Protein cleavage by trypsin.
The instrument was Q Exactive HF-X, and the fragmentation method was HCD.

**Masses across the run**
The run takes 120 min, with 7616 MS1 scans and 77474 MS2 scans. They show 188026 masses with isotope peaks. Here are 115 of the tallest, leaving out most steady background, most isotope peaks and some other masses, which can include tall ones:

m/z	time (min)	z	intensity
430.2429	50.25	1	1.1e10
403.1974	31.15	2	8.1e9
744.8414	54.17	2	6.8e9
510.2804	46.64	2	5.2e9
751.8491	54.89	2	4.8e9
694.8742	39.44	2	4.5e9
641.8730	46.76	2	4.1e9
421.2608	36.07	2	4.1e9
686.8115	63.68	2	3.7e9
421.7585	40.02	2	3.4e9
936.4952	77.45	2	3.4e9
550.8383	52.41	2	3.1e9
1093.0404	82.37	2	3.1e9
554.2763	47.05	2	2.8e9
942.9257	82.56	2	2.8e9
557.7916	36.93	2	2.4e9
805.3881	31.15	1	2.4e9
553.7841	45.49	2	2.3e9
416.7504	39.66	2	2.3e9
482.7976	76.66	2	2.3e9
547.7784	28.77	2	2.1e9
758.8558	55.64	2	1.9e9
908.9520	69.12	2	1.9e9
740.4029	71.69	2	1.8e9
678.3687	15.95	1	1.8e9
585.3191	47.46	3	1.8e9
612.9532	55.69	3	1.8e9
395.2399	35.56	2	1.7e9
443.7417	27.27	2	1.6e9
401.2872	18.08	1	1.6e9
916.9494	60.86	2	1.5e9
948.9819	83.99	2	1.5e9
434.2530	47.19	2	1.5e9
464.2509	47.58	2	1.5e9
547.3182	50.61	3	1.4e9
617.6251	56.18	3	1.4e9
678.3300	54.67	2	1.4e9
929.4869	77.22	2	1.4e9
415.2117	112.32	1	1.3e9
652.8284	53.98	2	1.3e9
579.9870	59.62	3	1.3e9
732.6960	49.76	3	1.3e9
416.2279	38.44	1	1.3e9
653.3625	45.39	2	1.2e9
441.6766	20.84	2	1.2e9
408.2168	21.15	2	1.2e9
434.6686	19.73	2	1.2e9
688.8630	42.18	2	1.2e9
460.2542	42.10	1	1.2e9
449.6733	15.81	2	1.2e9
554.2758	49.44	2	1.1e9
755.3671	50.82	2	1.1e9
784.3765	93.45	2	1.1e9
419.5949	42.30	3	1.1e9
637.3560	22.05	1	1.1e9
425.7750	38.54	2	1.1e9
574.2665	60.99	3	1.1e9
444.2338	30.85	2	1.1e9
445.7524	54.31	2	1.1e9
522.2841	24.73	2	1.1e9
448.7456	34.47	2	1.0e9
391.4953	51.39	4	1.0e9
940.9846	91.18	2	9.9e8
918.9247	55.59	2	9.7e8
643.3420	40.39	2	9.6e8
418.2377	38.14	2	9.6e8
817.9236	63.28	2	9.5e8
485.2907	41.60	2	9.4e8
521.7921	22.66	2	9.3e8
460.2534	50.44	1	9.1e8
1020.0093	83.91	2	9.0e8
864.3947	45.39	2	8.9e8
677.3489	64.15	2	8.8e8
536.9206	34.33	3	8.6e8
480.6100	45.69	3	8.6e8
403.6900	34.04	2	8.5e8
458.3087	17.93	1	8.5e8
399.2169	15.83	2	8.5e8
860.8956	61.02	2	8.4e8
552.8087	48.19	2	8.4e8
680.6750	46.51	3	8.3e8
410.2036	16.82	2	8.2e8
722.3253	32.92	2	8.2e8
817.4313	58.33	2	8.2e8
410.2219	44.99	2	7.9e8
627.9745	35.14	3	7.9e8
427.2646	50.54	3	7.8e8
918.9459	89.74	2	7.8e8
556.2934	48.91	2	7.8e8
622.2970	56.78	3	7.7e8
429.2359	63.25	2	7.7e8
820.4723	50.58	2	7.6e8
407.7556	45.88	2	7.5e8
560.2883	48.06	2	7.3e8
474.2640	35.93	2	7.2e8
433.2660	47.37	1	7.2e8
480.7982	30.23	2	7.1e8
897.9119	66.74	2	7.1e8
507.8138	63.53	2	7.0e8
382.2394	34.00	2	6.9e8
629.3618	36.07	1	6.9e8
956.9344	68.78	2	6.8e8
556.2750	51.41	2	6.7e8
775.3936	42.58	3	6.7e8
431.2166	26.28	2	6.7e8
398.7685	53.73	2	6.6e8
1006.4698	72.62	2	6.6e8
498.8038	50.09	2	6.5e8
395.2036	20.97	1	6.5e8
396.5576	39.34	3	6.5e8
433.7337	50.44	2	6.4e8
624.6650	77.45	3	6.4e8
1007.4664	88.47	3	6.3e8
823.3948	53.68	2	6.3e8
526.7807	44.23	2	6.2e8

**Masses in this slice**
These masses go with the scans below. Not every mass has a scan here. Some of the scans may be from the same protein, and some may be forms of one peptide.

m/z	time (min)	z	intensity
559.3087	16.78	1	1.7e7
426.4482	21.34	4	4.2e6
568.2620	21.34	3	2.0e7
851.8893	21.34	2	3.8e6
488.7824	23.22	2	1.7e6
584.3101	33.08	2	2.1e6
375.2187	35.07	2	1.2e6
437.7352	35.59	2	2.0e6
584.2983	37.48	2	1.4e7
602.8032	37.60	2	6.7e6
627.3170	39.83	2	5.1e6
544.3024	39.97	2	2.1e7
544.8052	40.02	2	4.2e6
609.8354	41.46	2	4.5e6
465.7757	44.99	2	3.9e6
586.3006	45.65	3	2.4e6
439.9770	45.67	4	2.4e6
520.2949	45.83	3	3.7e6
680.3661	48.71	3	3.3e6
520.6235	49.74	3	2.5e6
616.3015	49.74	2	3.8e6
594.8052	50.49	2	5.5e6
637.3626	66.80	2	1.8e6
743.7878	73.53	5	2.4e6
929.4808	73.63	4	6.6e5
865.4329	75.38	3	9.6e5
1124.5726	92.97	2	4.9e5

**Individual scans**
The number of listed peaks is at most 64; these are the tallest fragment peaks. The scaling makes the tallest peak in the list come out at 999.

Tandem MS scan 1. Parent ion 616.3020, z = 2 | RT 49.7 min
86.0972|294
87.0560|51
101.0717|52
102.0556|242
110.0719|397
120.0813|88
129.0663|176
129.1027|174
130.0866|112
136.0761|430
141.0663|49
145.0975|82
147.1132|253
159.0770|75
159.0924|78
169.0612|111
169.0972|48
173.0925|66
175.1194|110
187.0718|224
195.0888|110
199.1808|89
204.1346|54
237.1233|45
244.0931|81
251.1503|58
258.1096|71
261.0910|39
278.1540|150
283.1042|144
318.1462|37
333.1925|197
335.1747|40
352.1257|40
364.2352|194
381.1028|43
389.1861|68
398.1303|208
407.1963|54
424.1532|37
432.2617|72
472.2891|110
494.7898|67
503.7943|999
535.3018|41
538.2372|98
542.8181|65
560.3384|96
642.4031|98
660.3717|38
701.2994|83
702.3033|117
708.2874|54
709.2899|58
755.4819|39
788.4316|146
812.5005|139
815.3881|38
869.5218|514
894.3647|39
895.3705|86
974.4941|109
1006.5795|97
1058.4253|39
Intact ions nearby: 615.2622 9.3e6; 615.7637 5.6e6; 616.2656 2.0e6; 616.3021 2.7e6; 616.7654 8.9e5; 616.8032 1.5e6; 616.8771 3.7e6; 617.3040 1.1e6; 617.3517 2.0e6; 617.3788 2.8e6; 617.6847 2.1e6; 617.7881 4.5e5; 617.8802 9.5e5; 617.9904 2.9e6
Annotated peaks: {"immonium L/I": 86.0972, "a2": 101.0717, "immonium E": 102.0556, "b2": 129.0663, "y1-18": 129.1027, "y1-17": 130.0866, "y1": 147.1132, "immonium W": 159.0924, "b3": 258.1096, "y2": 333.1925, "y3": 432.2617, "y5": 660.3717, "y7": 788.4316, "y9": 974.4941}
Top candidate: AGEGEGADIVWK (prob. 99%)
Apparently also in the isolation window: ILHGGLGIPTVR (2+, m/z 616.88): y1 175.1194, b3 364.2352, y4 472.2891, y7 755.4819, y8 812.5005, y9 869.5218, y10 1006.5795

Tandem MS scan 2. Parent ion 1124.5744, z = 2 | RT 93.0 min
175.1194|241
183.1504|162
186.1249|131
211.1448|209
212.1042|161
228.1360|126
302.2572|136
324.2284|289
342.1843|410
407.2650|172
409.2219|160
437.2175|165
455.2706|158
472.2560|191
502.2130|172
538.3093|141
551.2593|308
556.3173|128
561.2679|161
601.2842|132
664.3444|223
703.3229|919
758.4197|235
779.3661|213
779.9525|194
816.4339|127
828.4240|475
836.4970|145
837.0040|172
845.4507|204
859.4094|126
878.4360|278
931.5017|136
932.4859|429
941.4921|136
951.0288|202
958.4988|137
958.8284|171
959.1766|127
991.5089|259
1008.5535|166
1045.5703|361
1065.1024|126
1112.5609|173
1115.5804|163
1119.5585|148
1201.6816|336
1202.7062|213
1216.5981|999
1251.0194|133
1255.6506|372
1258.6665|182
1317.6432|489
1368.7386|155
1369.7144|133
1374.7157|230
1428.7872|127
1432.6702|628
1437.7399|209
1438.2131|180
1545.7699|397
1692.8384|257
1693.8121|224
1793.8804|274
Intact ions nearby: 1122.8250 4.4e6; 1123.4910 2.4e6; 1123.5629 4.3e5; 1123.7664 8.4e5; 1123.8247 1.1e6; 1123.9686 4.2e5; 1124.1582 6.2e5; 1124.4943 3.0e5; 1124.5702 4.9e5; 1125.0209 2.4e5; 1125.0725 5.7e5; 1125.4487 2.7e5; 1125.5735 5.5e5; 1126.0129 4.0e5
Annotated peaks: {"y1": 175.1194, "int. GIG": 228.1360, "int. PIL": 324.2284, "b3": 342.1843, "b4": 455.2706, "b5-18": 538.3093, "b5": 556.3173, "y5": 561.2679, "y8": 828.4240, "b8": 931.5017, "p-18^2+": 1115.5804, "y11": 1119.5585, "y12": 1216.5981, "y13": 1317.6432, "y14": 1432.6702, "y15": 1545.7699, "y16": 1692.8384, "y17": 1793.8804}
Top candidate: MPILTFIDTPGAYPGIGAEER (prob. 99%)

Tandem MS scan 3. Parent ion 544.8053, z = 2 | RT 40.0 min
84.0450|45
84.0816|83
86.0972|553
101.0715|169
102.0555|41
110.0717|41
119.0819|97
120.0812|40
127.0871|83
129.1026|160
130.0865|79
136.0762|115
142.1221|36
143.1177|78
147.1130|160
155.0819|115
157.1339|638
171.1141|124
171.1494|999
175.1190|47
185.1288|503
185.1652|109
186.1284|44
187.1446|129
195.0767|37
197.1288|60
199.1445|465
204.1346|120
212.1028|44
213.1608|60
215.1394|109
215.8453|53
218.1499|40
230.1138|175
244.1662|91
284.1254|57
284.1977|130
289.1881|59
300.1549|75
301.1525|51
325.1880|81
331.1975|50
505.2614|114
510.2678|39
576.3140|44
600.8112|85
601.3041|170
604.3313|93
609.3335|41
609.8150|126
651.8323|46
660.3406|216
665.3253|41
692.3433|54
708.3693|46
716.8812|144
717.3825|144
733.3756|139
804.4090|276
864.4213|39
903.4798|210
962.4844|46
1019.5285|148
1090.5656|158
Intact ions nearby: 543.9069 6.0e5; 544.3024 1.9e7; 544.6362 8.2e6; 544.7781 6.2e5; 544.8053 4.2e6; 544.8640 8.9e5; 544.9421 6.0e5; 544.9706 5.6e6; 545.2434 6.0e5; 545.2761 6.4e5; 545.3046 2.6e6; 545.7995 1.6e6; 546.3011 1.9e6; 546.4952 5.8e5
Annotated peaks: {"immonium E-18": 84.0450, "immonium K-17": 84.0816, "immonium L/I": 86.0972, "immonium E": 102.0555, "y1-18": 129.1026, "y1-17": 130.0865, "y1": 147.1130, "a2": 157.1339, "b2": 185.1288, "y2": 218.1499, "b3": 284.1977, "y3": 289.1881, "int. VAE": 300.1549, "y5": 505.2614, "y6": 604.3313, "y7": 733.3756, "y8": 804.4090, "y9": 903.4798}
Top candidate: AIVAEVSEAAK picked at isotope +1 (prob. 99%)

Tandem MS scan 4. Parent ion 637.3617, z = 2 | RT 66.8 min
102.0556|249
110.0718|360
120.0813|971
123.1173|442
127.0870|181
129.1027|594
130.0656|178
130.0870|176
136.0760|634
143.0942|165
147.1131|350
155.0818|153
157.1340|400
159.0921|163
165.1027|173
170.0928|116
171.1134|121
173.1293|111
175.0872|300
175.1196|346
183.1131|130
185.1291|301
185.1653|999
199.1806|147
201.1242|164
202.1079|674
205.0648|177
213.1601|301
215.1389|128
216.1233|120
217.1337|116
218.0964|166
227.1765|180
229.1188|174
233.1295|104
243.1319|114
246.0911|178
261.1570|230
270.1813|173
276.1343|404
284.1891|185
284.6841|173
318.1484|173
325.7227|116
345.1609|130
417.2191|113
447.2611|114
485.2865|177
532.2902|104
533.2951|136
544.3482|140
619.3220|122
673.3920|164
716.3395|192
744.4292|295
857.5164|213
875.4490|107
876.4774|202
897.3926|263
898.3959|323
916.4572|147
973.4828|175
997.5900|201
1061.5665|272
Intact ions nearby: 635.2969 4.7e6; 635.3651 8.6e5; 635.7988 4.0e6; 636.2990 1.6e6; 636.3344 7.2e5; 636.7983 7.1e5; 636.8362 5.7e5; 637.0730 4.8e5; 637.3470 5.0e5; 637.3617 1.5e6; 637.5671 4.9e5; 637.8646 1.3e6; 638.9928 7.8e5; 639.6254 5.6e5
Annotated peaks: {"immonium E": 102.0556, "y1-18": 129.1027, "y1-17": 130.0870, "y1": 147.1131, "a2": 185.1653, "b2": 213.1601, "y2": 261.1570, "b3": 270.1813, "int. LGM(+15.99)": 318.1484, "b4": 417.2191, "y5": 544.3482, "y6": 673.3920, "y7": 744.4292, "y8": 857.5164, "y10": 1061.5665}
Top candidate: VLGM(+15.99)LAEGLLNK (prob. 99%)

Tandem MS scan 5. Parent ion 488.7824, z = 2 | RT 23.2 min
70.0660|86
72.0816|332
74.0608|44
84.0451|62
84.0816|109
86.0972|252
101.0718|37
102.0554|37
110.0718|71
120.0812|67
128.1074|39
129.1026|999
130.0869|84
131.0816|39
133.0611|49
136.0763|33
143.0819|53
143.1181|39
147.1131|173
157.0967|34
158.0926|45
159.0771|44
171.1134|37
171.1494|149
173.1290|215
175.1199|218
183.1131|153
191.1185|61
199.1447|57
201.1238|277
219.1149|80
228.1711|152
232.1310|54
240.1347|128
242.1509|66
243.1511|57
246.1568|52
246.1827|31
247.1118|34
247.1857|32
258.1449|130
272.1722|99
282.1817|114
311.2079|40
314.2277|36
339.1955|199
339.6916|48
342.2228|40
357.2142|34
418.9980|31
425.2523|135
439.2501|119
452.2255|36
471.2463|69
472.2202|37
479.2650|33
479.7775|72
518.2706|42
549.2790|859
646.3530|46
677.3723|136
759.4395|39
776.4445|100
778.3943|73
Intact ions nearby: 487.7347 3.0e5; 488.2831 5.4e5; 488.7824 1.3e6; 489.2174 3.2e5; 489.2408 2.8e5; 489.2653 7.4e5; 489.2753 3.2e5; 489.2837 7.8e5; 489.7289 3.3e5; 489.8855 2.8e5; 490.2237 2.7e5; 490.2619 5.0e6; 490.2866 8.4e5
Annotated peaks: {"immonium P": 70.0660, "immonium V": 72.0816, "immonium T": 74.0608, "immonium K-17": 84.0816, "immonium Y": 136.0763, "y1-17": 158.0926, "a2": 173.1290, "y1": 175.1199, "b2-18": 183.1131, "b2": 201.1238, "int. VK": 228.1711, "b3-18": 282.1817, "y6^2+": 339.1955, "y8^2+": 439.2501, "y4": 452.2255, "p-18^2+": 479.7775, "y5": 549.2790, "y6": 677.3723, "y7": 776.4445}
Top candidate: VTVKPGYGR (prob. 95%)

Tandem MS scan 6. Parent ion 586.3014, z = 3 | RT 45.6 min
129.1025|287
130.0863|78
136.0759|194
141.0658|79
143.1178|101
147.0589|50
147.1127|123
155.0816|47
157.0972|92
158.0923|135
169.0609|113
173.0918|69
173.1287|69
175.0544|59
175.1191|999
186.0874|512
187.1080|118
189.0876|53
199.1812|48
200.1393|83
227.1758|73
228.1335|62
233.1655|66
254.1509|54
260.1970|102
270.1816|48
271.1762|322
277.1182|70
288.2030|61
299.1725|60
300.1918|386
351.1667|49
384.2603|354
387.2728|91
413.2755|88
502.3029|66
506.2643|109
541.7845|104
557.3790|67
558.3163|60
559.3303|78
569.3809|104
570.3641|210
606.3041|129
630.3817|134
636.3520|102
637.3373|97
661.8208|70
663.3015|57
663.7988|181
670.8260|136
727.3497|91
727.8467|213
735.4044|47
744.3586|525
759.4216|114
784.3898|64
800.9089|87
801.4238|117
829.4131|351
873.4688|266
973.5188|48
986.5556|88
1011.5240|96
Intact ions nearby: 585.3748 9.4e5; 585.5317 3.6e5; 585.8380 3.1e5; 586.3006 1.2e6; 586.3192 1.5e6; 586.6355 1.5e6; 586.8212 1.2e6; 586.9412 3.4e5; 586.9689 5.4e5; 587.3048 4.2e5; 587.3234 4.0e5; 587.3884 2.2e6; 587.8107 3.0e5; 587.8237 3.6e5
Annotated peaks: {"a2": 129.1025, "b2": 157.0972, "y1-17": 158.0923, "y1": 175.1191, "b3": 270.1816, "y2-17": 271.1762, "int. FE": 277.1182, "y2": 288.2030, "y3": 387.2728, "y4": 502.3029, "y8^2+": 506.2643, "y9^2+": 541.7845, "y10^2+": 606.3041, "y11-18^2+": 661.8208, "y11^2+": 670.8260, "y12^2+": 744.3586, "y13^2+": 800.9089, "y14^2+": 829.4131, "y8": 1011.5240}
Top candidate: VGIFEEAHDKEDVIR (prob. 99%)
Apparently also in the isolation window: ANINEAEAVIK (2+, m/z 586.32): y1 147.1127, b2 186.0874, y2 260.1970, b3 299.1725, y6 630.3817, y7 759.4216, y8 873.4688, y9 986.5556

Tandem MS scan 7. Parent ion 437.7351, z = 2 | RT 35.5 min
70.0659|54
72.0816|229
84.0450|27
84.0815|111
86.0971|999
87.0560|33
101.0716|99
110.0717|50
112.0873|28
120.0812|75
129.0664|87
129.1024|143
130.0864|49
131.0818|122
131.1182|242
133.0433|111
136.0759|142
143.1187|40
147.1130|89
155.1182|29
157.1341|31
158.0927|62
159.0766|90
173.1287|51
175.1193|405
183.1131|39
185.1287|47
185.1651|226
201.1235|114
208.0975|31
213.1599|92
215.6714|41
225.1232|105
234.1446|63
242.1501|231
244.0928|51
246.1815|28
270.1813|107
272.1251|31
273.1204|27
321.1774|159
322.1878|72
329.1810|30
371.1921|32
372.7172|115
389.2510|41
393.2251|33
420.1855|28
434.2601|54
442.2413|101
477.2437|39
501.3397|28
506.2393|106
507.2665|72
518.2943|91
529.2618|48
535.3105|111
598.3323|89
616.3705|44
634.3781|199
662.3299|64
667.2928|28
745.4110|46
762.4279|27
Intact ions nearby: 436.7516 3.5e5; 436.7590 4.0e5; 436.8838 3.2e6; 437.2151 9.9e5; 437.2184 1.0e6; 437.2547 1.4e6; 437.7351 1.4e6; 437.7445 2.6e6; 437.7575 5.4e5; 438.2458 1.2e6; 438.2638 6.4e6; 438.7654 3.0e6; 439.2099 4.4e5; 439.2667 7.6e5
Annotated peaks: {"immonium E-18": 84.0450, "immonium L/I": 86.0971, "a1": 101.0716, "immonium R-17": 112.0873, "y1-17": 158.0927, "y1": 175.1193, "b2": 244.0928, "a3": 329.1810, "y4": 518.2943}
Top candidate: QDITELR (prob. 45%) / ELGADLTR (prob. 10%)
Different peptides fit this precursor.
Apparently also in the isolation window: LQVTISSK (2+, m/z 438.26): y1 147.1130, y2 234.1446, b2 242.1501, y3 321.1774, y4 434.2601, y5 535.3105, y6 634.3781

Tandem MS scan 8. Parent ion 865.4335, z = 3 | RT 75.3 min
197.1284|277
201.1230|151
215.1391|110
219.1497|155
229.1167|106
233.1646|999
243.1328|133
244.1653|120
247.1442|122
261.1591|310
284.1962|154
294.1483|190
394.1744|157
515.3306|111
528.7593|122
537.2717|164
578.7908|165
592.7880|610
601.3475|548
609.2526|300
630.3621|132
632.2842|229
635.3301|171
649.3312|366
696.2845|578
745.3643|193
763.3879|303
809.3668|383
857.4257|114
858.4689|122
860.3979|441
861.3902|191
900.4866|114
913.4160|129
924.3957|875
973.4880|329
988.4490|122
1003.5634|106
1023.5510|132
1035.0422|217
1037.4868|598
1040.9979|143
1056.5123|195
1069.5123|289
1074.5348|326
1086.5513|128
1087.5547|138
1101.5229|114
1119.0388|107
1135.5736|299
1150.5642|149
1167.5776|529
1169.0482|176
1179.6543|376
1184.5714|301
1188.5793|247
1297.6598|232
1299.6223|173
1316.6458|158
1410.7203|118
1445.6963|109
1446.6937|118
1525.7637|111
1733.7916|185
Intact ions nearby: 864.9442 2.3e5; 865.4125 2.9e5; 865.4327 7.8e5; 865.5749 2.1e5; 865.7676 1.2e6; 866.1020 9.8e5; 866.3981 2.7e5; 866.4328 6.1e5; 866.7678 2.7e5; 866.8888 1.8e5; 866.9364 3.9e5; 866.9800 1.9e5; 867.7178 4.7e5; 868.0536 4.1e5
Annotated peaks: {"a2": 233.1646, "b2": 261.1591, "y2": 294.1483, "int. PVGPLH": 601.3475, "y5": 609.2526, "y6-64": 632.2842, "y6": 696.2845, "y7": 809.3668, "y8-64": 860.3979, "y8": 924.3957, "y9-64": 973.4880, "y9": 1037.4868, "y18^2+": 1040.9979, "y19^2+": 1069.5123, "b20^2+": 1086.5513, "y20^2+": 1119.0388, "y21-64^2+": 1135.5736, "y10": 1150.5642, "y21^2+": 1167.5776, "b12-17": 1299.6223, "b12": 1316.6458, "y15": 1733.7916}
Top candidate: FLPVGPLHPENDQLIDISGEEM(+15.99)K (prob. 99%)

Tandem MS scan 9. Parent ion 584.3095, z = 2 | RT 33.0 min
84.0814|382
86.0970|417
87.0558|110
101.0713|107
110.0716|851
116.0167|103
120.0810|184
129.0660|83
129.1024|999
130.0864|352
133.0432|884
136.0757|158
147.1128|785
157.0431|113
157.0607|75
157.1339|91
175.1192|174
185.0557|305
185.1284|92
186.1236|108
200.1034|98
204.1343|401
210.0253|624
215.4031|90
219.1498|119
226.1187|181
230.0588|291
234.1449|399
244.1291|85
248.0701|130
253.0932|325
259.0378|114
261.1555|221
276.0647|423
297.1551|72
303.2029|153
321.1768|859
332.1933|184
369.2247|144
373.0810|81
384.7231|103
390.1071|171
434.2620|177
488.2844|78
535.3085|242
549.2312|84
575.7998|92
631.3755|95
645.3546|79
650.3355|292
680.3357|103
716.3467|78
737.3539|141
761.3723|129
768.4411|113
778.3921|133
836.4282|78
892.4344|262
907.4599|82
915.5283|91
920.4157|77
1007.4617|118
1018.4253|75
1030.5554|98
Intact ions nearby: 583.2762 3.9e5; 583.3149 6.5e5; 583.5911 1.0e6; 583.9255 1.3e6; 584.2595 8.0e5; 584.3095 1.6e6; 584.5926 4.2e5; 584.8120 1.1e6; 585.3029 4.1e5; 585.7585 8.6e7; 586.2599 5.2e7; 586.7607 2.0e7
Annotated peaks: {"immonium K-17": 84.0814, "immonium L/I": 86.0970, "immonium N": 87.0558, "immonium H": 110.0716, "y1-18": 129.1024, "y1-17": 130.0864, "y1": 147.1128, "y2-17": 244.1291, "b2": 253.0932, "y2": 261.1555, "y3": 332.1933, "y5": 488.2844, "p-17^2+": 575.7998, "b6": 680.3357, "b7": 737.3539, "b8": 836.4282, "b9": 907.4599, "y9": 915.5283, "y10": 1030.5554}
Top candidate: HDNSILGVANK (prob. 99%)

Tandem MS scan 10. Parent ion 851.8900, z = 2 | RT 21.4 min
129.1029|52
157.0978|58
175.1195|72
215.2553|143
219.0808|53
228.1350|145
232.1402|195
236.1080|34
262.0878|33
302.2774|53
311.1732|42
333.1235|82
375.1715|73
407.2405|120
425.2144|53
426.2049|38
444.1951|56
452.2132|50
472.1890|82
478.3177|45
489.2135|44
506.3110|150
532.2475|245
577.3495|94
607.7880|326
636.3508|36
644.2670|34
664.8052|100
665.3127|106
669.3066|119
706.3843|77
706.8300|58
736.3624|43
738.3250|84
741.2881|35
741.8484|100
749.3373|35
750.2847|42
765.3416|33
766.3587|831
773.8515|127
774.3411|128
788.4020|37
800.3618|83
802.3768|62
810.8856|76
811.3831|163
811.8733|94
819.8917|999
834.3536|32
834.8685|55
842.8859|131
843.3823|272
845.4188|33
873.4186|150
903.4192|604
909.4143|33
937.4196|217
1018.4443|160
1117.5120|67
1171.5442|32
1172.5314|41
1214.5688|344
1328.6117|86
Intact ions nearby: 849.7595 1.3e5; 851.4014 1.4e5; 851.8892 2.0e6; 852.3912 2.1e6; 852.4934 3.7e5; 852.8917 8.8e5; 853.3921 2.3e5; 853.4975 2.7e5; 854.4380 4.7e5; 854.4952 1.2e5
Annotated peaks: {"a2": 129.1029, "b2": 157.0978, "y1": 175.1195, "int. AM(+15.99)": 219.0808, "b3": 228.1350, "y2": 232.1402, "int. M(+15.99)N": 262.0878, "b4-64": 311.1732, "int. AM(+15.99)N": 333.1235, "b4": 375.1715, "b5-64": 425.2144, "y9^2+": 452.2132, "b5-17": 472.1890, "b5": 489.2135, "y6": 532.2475, "y12^2+": 607.7880, "y13^2+": 664.8052, "y13^2+ iso1": 665.3127, "y7": 669.3066, "b8-64": 736.3624, "y14^2+": 738.3250, "y15-64^2+": 741.8484, "y8-17": 749.3373, "y15-17^2+": 765.3416, "y8": 766.3587, "y15^2+": 773.8515, "b8": 800.3618, "p-64^2+": 819.8917, "p-18^2+": 842.8859, "p-17^2+": 843.3823, "b9-64": 873.4186, "y9": 903.4192, "b9": 937.4196, "y10": 1018.4443, "y11": 1117.5120, "b11": 1171.5442, "y12": 1214.5688, "y13": 1328.6117}
Top candidate: GVAM(+15.99)NPVDHPHGGGEGR (prob. 99%)

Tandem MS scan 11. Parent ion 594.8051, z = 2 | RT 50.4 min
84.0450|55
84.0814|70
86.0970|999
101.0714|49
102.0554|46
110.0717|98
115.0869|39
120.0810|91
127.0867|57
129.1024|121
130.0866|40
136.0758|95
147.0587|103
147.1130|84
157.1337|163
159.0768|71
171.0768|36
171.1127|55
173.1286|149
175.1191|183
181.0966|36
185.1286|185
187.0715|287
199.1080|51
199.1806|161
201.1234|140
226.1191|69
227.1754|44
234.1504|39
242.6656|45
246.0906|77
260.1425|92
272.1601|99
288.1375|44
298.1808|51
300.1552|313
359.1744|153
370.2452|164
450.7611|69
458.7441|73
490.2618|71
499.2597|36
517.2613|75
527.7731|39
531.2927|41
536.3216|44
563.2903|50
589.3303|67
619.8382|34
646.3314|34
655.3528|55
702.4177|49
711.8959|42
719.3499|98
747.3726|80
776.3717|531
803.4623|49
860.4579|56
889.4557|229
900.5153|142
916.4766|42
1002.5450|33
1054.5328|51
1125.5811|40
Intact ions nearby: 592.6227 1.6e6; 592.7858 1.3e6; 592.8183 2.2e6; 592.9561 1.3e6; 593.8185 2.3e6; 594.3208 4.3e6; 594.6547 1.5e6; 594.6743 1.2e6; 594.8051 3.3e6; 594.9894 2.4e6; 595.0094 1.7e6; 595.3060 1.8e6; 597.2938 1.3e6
Annotated peaks: {"immonium E-18": 84.0450, "immonium L/I": 86.0970, "immonium Q": 101.0714, "immonium E": 102.0554, "a2": 159.0768, "int. LG": 171.1127, "y1": 175.1191, "b2": 187.0715, "int. IL-28": 199.1806, "int. IL": 227.1754, "int. GGM": 246.0906, "a3": 272.1601, "b3": 300.1552, "int. LGGM": 359.1744, "y4": 531.2927, "y6": 719.3499, "y7": 776.3717, "y8": 889.4557, "y9": 1002.5450}
Top candidate: GEILGGMEQVR (prob. 99%)

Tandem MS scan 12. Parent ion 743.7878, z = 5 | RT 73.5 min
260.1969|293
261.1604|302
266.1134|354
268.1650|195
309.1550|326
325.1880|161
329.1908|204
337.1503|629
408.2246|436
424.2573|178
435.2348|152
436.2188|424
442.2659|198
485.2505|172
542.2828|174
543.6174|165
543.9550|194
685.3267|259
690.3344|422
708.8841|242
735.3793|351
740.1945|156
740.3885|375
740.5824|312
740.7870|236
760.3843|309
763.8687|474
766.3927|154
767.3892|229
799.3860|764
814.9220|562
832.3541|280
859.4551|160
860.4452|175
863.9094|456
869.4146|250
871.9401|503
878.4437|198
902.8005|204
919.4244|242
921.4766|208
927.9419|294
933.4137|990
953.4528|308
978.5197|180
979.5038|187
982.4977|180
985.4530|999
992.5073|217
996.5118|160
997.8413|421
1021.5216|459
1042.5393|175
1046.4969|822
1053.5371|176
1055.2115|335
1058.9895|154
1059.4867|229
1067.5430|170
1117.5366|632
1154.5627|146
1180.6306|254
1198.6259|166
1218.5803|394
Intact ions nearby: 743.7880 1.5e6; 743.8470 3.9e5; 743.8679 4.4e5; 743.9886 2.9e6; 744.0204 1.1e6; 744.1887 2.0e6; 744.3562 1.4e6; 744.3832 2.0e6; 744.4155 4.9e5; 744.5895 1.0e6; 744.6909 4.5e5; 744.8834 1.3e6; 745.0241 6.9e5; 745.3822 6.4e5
Annotated peaks: {"y2": 260.1969, "b3-17": 266.1134, "int. PAV": 268.1650, "int. GPAV": 325.1880, "b4-17": 337.1503, "int. IVNP": 424.2573, "b5-18": 435.2348, "b5-17": 436.2188, "y4-18": 442.2659, "y15^3+": 543.6174, "y15^3+ iso1": 543.9550, "y13^2+": 708.8841, "p-18^5+": 740.1945, "p-17^5+": 740.3885, "p-17^5+ iso1": 740.5824, "p-17^5+ iso2": 740.7870, "y7": 760.3843, "y14^2+": 766.3927, "y15^2+": 814.9220, "y8": 859.4551, "y16^2+": 871.9401, "b10-18": 878.4437, "y25^3+": 902.8005, "y17^2+": 921.4766, "b11-17": 992.5073, "y9": 996.5118, "y28^3+": 997.8413, "y29^3+": 1021.5216, "y19^2+": 1042.5393, "y30^3+": 1055.2115, "y10": 1067.5430, "y11": 1180.6306}
Top candidate: QGPAVVTAGDIALDHSVEIVNPDHVIAHVNEGAELK (prob. 90%)

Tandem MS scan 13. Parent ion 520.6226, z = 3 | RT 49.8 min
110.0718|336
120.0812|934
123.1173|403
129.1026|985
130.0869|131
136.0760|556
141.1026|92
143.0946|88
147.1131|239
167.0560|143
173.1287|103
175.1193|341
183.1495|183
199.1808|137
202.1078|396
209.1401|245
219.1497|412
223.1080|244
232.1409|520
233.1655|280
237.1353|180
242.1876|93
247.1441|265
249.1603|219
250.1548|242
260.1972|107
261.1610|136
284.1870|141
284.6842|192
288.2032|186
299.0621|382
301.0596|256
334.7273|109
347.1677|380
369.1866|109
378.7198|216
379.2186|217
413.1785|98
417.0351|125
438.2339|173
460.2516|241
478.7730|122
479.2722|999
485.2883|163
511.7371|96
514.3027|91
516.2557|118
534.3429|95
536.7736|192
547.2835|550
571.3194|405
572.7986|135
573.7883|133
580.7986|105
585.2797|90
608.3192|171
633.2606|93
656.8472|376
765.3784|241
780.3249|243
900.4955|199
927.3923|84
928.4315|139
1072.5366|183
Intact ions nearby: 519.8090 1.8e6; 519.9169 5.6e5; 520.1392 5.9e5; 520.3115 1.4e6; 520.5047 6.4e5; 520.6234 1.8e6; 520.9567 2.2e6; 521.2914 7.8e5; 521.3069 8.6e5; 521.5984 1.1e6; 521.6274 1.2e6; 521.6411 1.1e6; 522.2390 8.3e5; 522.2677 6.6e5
Annotated peaks: {"immonium F": 120.0812, "y1": 175.1193, "a2": 219.1497, "y2": 232.1409, "b2": 247.1441, "b5-18^2+": 284.1870, "y3": 347.1677, "int. PGSGN": 413.1785, "y4": 460.2516, "y11^2+": 536.7736, "y5": 547.2835, "b9": 900.4955, "y11": 1072.5366}
Top candidate: VFIKPGSGNISIN(+0.98)GR (prob. 99%)

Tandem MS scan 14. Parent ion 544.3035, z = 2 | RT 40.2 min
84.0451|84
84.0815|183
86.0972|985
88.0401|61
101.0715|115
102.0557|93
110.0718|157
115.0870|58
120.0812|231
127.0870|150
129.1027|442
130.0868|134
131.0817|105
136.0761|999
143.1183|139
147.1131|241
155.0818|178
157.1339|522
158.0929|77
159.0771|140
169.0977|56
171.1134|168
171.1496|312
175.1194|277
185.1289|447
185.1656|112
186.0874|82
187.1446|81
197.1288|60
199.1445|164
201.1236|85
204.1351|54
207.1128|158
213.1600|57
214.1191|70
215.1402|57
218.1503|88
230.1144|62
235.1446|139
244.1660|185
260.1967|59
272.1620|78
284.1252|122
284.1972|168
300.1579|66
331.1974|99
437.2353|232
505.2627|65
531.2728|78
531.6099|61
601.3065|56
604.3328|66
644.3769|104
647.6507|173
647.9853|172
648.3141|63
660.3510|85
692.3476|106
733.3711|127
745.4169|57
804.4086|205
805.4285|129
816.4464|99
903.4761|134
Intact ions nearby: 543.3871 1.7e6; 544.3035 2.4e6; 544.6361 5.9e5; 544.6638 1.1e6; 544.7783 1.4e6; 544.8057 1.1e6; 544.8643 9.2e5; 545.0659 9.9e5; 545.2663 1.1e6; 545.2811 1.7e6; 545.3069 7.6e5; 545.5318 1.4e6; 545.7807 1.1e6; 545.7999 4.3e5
Annotated peaks: {"immonium E-18": 84.0451, "immonium K-17": 84.0815, "immonium L/I": 86.0972, "immonium E": 102.0557, "y1-18": 129.1027, "y1-17": 130.0868, "y1": 147.1131, "a2": 157.1339, "b2": 185.1289, "y2-17": 201.1236, "y2": 218.1503, "y3-17": 272.1620, "b3": 284.1972, "int. VAE": 300.1579, "y5": 505.2627, "y6": 604.3328, "y7": 733.3711, "y8": 804.4086, "y9": 903.4761}
Top candidate: AIVAEVSEAAK (prob. 99%)

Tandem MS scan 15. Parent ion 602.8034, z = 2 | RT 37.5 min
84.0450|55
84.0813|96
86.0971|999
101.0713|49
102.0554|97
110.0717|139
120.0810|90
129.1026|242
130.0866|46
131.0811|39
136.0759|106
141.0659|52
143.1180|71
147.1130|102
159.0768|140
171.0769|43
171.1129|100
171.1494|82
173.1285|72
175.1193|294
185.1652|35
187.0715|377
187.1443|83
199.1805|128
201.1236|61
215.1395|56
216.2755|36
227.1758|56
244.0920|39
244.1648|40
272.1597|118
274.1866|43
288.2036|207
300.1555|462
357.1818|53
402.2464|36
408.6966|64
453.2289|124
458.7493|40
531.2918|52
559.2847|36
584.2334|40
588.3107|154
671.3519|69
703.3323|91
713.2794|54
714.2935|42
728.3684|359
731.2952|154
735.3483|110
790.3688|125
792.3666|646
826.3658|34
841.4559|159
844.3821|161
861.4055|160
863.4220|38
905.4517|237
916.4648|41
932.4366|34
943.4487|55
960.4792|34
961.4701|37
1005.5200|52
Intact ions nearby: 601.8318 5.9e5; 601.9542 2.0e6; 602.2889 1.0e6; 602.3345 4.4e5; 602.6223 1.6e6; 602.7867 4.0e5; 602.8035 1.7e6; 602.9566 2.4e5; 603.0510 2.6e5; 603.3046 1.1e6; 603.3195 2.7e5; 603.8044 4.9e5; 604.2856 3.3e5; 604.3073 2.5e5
Relative to scan 11, the neutral mass is about 16.00 Da heavier. The peaks in common include scan 11's b2, b3, y1 and y4. Moved by the same mass: scan 11's y6 to 735.3483, y7 to 792.3666, y8 to 905.4517.
Annotated peaks: {"immonium E-18": 84.0450, "immonium L/I": 86.0971, "immonium Q": 101.0713, "immonium E": 102.0554, "int. LG-28": 143.1180, "a2": 159.0768, "int. LG": 171.1129, "y1": 175.1193, "b2": 187.0715, "int. IL-28": 199.1805, "int. IL": 227.1758, "a3": 272.1597, "y2": 274.1866, "b3": 300.1555, "y3": 402.2464, "y8^2+": 453.2289, "y4": 531.2918, "y6-64": 671.3519, "y7-64": 728.3684, "y6": 735.3483, "y7": 792.3666, "y8-64": 841.4559, "y8": 905.4517}
Top candidate: GEILGGM(+15.99)EQVR (prob. 98%)
Apparently also in the isolation window: ESDRNELVASDGQDLR (3+, m/z 601.95): y2 288.2036, y5 588.3107, b6 731.2952, y7 790.3688, b7 844.3821, y8 861.4055, b8 943.4487, y9 960.4792

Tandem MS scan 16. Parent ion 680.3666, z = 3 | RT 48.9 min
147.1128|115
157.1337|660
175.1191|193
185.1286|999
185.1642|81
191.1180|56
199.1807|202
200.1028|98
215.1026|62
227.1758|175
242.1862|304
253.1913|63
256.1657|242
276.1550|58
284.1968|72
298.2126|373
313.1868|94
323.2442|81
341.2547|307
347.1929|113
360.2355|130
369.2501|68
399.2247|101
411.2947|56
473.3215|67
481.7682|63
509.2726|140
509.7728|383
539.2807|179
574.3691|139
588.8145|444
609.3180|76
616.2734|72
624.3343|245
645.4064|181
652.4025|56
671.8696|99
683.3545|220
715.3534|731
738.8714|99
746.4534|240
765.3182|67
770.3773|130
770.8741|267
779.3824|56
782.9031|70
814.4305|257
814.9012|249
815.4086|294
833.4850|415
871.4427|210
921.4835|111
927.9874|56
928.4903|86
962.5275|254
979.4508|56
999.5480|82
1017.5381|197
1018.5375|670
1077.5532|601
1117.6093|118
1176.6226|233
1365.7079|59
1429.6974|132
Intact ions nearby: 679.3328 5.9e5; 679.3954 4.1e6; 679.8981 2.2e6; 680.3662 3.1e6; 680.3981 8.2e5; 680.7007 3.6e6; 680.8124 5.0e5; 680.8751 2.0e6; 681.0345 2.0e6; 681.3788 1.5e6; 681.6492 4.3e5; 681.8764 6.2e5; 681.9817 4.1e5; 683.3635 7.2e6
Annotated peaks: {"y1": 147.1128, "a2": 157.1337, "b2": 185.1286, "y2": 276.1550, "b3": 298.2126, "int. LAQ": 313.1868, "y3": 347.1929, "b4": 411.2947, "int. PEQIA": 539.2807, "y11^2+": 609.3180, "int. PDM(+15.99)AGK": 616.2734, "y13-64^2+": 683.3545, "y13^2+": 715.3534, "y14-18^2+": 770.3773, "y14-17^2+": 770.8741, "y14^2+": 779.3824, "y15-64^2+": 782.9031, "y7": 814.4305, "y15^2+": 814.9012, "y15^2+ iso1": 815.4086, "y16^2+": 871.4427, "y17^2+": 927.9874, "y17^2+ iso1": 928.4903, "y9": 999.5480, "y13-64": 1365.7079, "y13": 1429.6974}
Top candidate: AIILAQPDM(+15.99)AGKPEQIAEK (prob. 99%)

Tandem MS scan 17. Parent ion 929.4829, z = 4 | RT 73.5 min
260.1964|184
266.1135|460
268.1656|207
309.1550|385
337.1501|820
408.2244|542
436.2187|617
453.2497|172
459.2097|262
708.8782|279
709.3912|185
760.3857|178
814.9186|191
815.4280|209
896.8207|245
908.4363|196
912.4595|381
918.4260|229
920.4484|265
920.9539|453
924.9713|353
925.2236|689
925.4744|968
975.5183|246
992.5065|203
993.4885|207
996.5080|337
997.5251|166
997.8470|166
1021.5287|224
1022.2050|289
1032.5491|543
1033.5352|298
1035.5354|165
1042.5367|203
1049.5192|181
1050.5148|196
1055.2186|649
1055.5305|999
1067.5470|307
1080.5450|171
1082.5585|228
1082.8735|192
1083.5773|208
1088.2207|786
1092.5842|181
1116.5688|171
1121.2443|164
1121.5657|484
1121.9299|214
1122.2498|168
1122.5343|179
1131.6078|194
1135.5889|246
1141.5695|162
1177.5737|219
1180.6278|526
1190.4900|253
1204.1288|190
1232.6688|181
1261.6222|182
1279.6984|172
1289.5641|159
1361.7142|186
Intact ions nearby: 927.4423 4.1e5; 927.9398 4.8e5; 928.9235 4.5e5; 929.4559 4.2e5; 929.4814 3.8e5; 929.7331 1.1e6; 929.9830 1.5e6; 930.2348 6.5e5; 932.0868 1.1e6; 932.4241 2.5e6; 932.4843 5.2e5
The same neutral mass as scan 12, in a different charge state and at about the same time. The peaks in common include that scan's y10, y11, y13^2+, y15^2+, y19^2+, y28^3+, y29^3+ and y30^3+.
Annotated peaks: {"y2": 260.1964, "b3-17": 266.1135, "int. PAV": 268.1656, "b4-17": 337.1501, "b5-17": 436.2187, "b5": 453.2497, "y13^2+": 708.8782, "y7": 760.3857, "y15^2+": 814.9186, "y17-18^2+": 912.4595, "p-18^4+": 924.9713, "p-17^4+": 925.2236, "p-17^4+ iso1": 925.4744, "b11-17": 992.5065, "y9": 996.5080, "y28^3+": 997.8470, "y29^3+": 1021.5287, "y19-18^2+": 1033.5352, "b21-17^2+": 1035.5354, "y19^2+": 1042.5367, "y10-18": 1049.5192, "y10-17": 1050.5148, "y30^3+": 1055.2186, "y10": 1067.5470, "b22-18^2+": 1083.5773, "y31^3+": 1088.2207, "b22^2+": 1092.5842, "y32^3+": 1121.2443, "y21^2+": 1135.5889, "b23-17^2+": 1141.5695, "y11": 1180.6278, "y22^2+": 1204.1288, "y23^2+": 1261.6222, "y12": 1279.6984}
Top candidate: QGPAVVTAGDIALDHSVEIVNPDHVIAHVNEGAELK (prob. 99%)

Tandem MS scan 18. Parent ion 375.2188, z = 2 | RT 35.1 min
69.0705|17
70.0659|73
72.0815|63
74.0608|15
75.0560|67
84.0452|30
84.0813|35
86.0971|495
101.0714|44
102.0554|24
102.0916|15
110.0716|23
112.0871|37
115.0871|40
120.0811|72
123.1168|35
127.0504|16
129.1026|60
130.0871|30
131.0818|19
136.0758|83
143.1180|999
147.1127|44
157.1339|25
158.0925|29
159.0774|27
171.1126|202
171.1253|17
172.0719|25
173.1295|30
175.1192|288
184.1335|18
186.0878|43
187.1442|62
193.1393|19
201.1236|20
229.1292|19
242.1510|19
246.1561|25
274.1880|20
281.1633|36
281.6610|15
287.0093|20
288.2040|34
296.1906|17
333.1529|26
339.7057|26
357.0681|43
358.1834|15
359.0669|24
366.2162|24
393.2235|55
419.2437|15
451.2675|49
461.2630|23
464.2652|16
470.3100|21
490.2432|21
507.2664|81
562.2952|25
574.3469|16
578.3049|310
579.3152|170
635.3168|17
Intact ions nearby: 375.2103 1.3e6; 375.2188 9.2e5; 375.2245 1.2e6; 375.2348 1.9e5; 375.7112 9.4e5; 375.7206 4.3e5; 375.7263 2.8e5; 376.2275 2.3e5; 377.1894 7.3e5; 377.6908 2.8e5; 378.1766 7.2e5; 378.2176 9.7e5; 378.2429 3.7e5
Annotated peaks: {"a1": 74.0608, "immonium L/I": 86.0971, "immonium R-17": 112.0871, "immonium F": 120.0811, "y1-17": 158.0925, "y1": 175.1192, "a2": 187.1442, "p-18^2+": 366.2162, "y3": 393.2235, "y4": 464.2652}
Top candidate: TLAAAFR (prob. 55%)

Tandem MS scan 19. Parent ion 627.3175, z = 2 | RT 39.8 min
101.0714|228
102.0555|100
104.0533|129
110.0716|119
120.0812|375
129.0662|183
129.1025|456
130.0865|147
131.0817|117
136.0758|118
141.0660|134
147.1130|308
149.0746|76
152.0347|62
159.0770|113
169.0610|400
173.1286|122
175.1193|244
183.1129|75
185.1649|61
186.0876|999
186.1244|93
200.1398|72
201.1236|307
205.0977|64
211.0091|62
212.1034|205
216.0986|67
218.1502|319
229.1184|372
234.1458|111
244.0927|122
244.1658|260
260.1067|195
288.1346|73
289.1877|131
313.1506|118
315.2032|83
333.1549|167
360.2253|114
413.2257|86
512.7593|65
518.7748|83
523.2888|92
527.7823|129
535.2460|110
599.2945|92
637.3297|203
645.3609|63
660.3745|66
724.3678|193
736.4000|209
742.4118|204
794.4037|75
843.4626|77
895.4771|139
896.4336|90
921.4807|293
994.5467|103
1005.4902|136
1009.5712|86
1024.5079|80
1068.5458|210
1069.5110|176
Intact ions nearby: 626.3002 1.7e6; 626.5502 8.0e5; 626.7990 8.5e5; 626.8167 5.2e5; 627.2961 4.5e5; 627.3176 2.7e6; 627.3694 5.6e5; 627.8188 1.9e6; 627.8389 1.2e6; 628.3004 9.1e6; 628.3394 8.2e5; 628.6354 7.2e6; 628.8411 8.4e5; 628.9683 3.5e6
Annotated peaks: {"immonium Q": 101.0714, "immonium F": 120.0812, "y1-18": 129.1025, "y1-17": 130.0865, "immonium Y": 136.0758, "y1": 147.1130, "b2-17": 169.0610, "b2": 186.0876, "y2-18": 200.1398, "y2-17": 201.1236, "int. FG": 205.0977, "y2": 218.1502, "y3": 289.1877, "b3": 333.1549, "y4": 360.2253, "y5": 523.2888, "b6-18": 599.2945, "y6": 637.3297, "y7": 736.4000, "y9": 921.4807, "y10": 1068.5458}
Top candidate: GQFGQVNYAAAK (prob. 99%)

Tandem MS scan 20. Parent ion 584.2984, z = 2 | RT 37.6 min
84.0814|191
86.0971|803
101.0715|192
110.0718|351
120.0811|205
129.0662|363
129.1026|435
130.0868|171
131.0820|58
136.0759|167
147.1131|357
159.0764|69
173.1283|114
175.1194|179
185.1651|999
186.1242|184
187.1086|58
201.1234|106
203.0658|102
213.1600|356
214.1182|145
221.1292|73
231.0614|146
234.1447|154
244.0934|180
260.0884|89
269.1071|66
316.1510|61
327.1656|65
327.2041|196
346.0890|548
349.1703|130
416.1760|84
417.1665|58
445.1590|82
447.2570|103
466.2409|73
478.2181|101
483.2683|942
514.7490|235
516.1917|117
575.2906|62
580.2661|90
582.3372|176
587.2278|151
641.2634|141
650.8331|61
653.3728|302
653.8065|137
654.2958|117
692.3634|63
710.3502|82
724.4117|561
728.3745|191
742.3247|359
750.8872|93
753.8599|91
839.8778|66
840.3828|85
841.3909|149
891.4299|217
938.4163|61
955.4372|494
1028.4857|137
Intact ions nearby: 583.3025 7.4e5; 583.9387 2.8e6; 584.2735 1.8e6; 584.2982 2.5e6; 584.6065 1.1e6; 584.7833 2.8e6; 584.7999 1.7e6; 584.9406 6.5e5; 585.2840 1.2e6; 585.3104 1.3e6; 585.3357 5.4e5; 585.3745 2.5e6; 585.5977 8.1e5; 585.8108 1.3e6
Annotated peaks: {"immonium K-17": 84.0814, "immonium L/I": 86.0971, "y1-18": 129.1026, "y1-17": 130.0868, "immonium Y": 136.0759, "y1": 147.1131, "a2": 185.1651, "b2": 213.1600, "y2": 234.1447, "b3": 327.2041, "y3": 349.1703, "y8^2+": 478.2181, "p-18^2+": 575.2906, "y6": 742.3247, "y7": 841.3909, "y8-17": 938.4163, "y8": 955.4372}
Top candidate: LVNVSYE(+14.02)DSK (prob. 75%)

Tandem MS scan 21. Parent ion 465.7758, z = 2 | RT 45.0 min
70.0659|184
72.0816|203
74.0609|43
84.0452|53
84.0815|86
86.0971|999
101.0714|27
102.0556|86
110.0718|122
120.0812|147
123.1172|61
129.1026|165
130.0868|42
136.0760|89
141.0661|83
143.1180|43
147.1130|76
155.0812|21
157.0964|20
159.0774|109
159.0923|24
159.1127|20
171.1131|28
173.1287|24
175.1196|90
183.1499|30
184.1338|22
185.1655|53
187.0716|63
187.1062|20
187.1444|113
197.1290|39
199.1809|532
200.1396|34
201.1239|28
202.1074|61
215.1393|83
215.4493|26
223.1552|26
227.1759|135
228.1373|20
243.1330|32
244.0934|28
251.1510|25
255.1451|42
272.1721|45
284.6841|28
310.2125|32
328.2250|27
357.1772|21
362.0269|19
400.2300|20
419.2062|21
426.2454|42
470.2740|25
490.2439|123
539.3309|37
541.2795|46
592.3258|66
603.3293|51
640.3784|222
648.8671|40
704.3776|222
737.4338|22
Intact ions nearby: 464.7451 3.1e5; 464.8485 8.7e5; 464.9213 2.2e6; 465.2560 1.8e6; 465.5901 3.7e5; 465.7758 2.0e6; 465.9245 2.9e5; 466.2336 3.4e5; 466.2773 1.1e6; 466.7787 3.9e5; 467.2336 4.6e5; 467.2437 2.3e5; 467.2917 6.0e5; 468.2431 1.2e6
Annotated peaks: {"immonium P": 70.0659, "immonium T": 74.0609, "immonium L/I": 86.0971, "y1": 175.1196, "int. IT-28": 187.1444, "int. IT-18": 197.1290, "a2": 199.1809, "int. IT": 215.1393, "b2": 227.1759, "y2-17": 255.1451, "y2": 272.1721, "b3-18": 310.2125, "b3": 328.2250, "y7-18^2+": 400.2300, "y3": 419.2062, "y4-64": 426.2454, "y4": 490.2439, "y5-64": 539.3309, "y5": 603.3293, "y6-64": 640.3784, "y6": 704.3776}
Top candidate: LITIAM(+15.99)PR (prob. 99%)

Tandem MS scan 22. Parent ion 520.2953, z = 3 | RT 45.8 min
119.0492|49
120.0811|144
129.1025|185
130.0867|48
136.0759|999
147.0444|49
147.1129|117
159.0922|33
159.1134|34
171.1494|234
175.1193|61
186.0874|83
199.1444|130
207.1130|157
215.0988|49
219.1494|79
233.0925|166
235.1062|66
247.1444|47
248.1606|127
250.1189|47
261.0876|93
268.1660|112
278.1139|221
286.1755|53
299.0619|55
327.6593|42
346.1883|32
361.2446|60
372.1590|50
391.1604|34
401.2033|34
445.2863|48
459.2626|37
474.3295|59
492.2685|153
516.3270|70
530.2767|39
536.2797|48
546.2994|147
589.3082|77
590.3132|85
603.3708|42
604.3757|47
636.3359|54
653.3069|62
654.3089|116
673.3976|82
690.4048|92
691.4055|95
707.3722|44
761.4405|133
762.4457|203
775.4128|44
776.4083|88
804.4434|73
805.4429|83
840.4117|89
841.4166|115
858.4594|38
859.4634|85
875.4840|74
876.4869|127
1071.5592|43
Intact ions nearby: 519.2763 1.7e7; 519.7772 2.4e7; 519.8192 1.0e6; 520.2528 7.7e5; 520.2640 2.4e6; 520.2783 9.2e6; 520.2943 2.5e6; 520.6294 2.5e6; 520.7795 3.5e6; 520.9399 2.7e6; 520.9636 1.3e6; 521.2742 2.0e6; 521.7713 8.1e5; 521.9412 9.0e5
Compared with scan 13, the neutral mass is about 0.98 Da lighter. Shared peaks include scan 13's b2 and y1. Moved by the same mass, divided by the ion's charge: scan 13's y3 to 346.1883, y4 to 459.2626, y5 to 546.2994, y11 to 1071.5592, y11^2+ to 536.2797.
Annotated peaks: {"immonium F": 120.0811, "y1": 175.1193, "a2": 219.1494, "b2": 247.1444, "y3": 346.1883, "y4": 459.2626, "y11^2+": 536.2797, "y5": 546.2994, "y11": 1071.5592}
Top candidate: VFIKPGSGNISINGR (prob. 90%)
Apparently also in the isolation window: YNASELLTK (2+, m/z 519.78): y1 147.1129, y2 248.1606, b2 278.1139, y3 361.2446, y4 474.3295, y5 603.3708, y6 690.4048, y7 761.4405, y8 875.4840

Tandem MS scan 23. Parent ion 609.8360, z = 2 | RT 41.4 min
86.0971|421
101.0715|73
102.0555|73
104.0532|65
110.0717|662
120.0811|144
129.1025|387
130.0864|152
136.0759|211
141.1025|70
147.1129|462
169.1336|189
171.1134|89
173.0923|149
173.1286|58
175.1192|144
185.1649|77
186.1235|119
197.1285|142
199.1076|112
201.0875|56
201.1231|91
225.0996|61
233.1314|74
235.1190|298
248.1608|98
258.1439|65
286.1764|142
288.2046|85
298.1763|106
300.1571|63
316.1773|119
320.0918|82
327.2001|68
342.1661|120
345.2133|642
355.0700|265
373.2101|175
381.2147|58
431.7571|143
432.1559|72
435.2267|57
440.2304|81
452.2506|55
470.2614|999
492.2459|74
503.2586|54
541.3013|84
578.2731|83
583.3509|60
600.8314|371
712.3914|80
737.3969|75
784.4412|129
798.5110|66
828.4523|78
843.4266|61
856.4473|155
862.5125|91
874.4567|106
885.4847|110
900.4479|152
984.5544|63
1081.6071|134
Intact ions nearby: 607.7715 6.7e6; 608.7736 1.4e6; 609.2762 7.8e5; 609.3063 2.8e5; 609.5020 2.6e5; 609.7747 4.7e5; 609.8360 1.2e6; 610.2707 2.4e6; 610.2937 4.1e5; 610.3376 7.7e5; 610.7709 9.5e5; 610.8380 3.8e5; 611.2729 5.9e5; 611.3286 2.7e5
Annotated peaks: {"immonium H": 110.0717, "y1-18": 129.1025, "y1-17": 130.0864, "y1": 147.1129, "b2": 235.1190, "y2": 248.1608, "int. PVT": 298.1763, "b3-18": 316.1773, "y3-18": 327.2001, "y3": 345.2133, "int. PWGV": 440.2304, "y10^2+": 541.3013, "p-18^2+": 600.8314, "y7": 784.4412, "b8-18": 856.4473, "b8": 874.4567, "y8": 885.4847, "y9": 984.5544, "y10": 1081.6071}
Top candidate: HPVTPWGVPTK (prob. 99%)

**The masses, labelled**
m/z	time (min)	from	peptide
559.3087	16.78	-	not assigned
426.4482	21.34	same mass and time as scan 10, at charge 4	GVAM(+15.99)NPVDHPHGGGEGR
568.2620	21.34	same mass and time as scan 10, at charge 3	GVAM(+15.99)NPVDHPHGGGEGR
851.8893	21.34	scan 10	GVAM(+15.99)NPVDHPHGGGEGR
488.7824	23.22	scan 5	VTVKPGYGR
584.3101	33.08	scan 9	HDNSILGVANK
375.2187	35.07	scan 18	TLAAAFR (uncertain)
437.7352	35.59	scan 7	QDITELR (only a guess)
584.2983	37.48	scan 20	LVNVSYE(+14.02)DSK (uncertain)
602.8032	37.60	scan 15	GEILGGM(+15.99)EQVR
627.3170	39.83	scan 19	GQFGQVNYAAAK
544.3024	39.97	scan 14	AIVAEVSEAAK
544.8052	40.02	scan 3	AIVAEVSEAAK picked at isotope +1
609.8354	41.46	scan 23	HPVTPWGVPTK
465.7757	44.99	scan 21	LITIAM(+15.99)PR
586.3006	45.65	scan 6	VGIFEEAHDKEDVIR
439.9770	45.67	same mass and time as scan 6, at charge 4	VGIFEEAHDKEDVIR
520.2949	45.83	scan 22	VFIKPGSGNISINGR
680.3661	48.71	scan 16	AIILAQPDM(+15.99)AGKPEQIAEK
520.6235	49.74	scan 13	VFIKPGSGNISIN(+0.98)GR
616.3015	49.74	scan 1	AGEGEGADIVWK
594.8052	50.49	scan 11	GEILGGMEQVR
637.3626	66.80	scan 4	VLGM(+15.99)LAEGLLNK
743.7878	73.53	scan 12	QGPAVVTAGDIALDHSVEIVNPDHVIAHVNEGAELK
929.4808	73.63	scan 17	QGPAVVTAGDIALDHSVEIVNPDHVIAHVNEGAELK
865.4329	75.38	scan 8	FLPVGPLHPENDQLIDISGEEM(+15.99)K
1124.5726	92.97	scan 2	MPILTFIDTPGAYPGIGAEER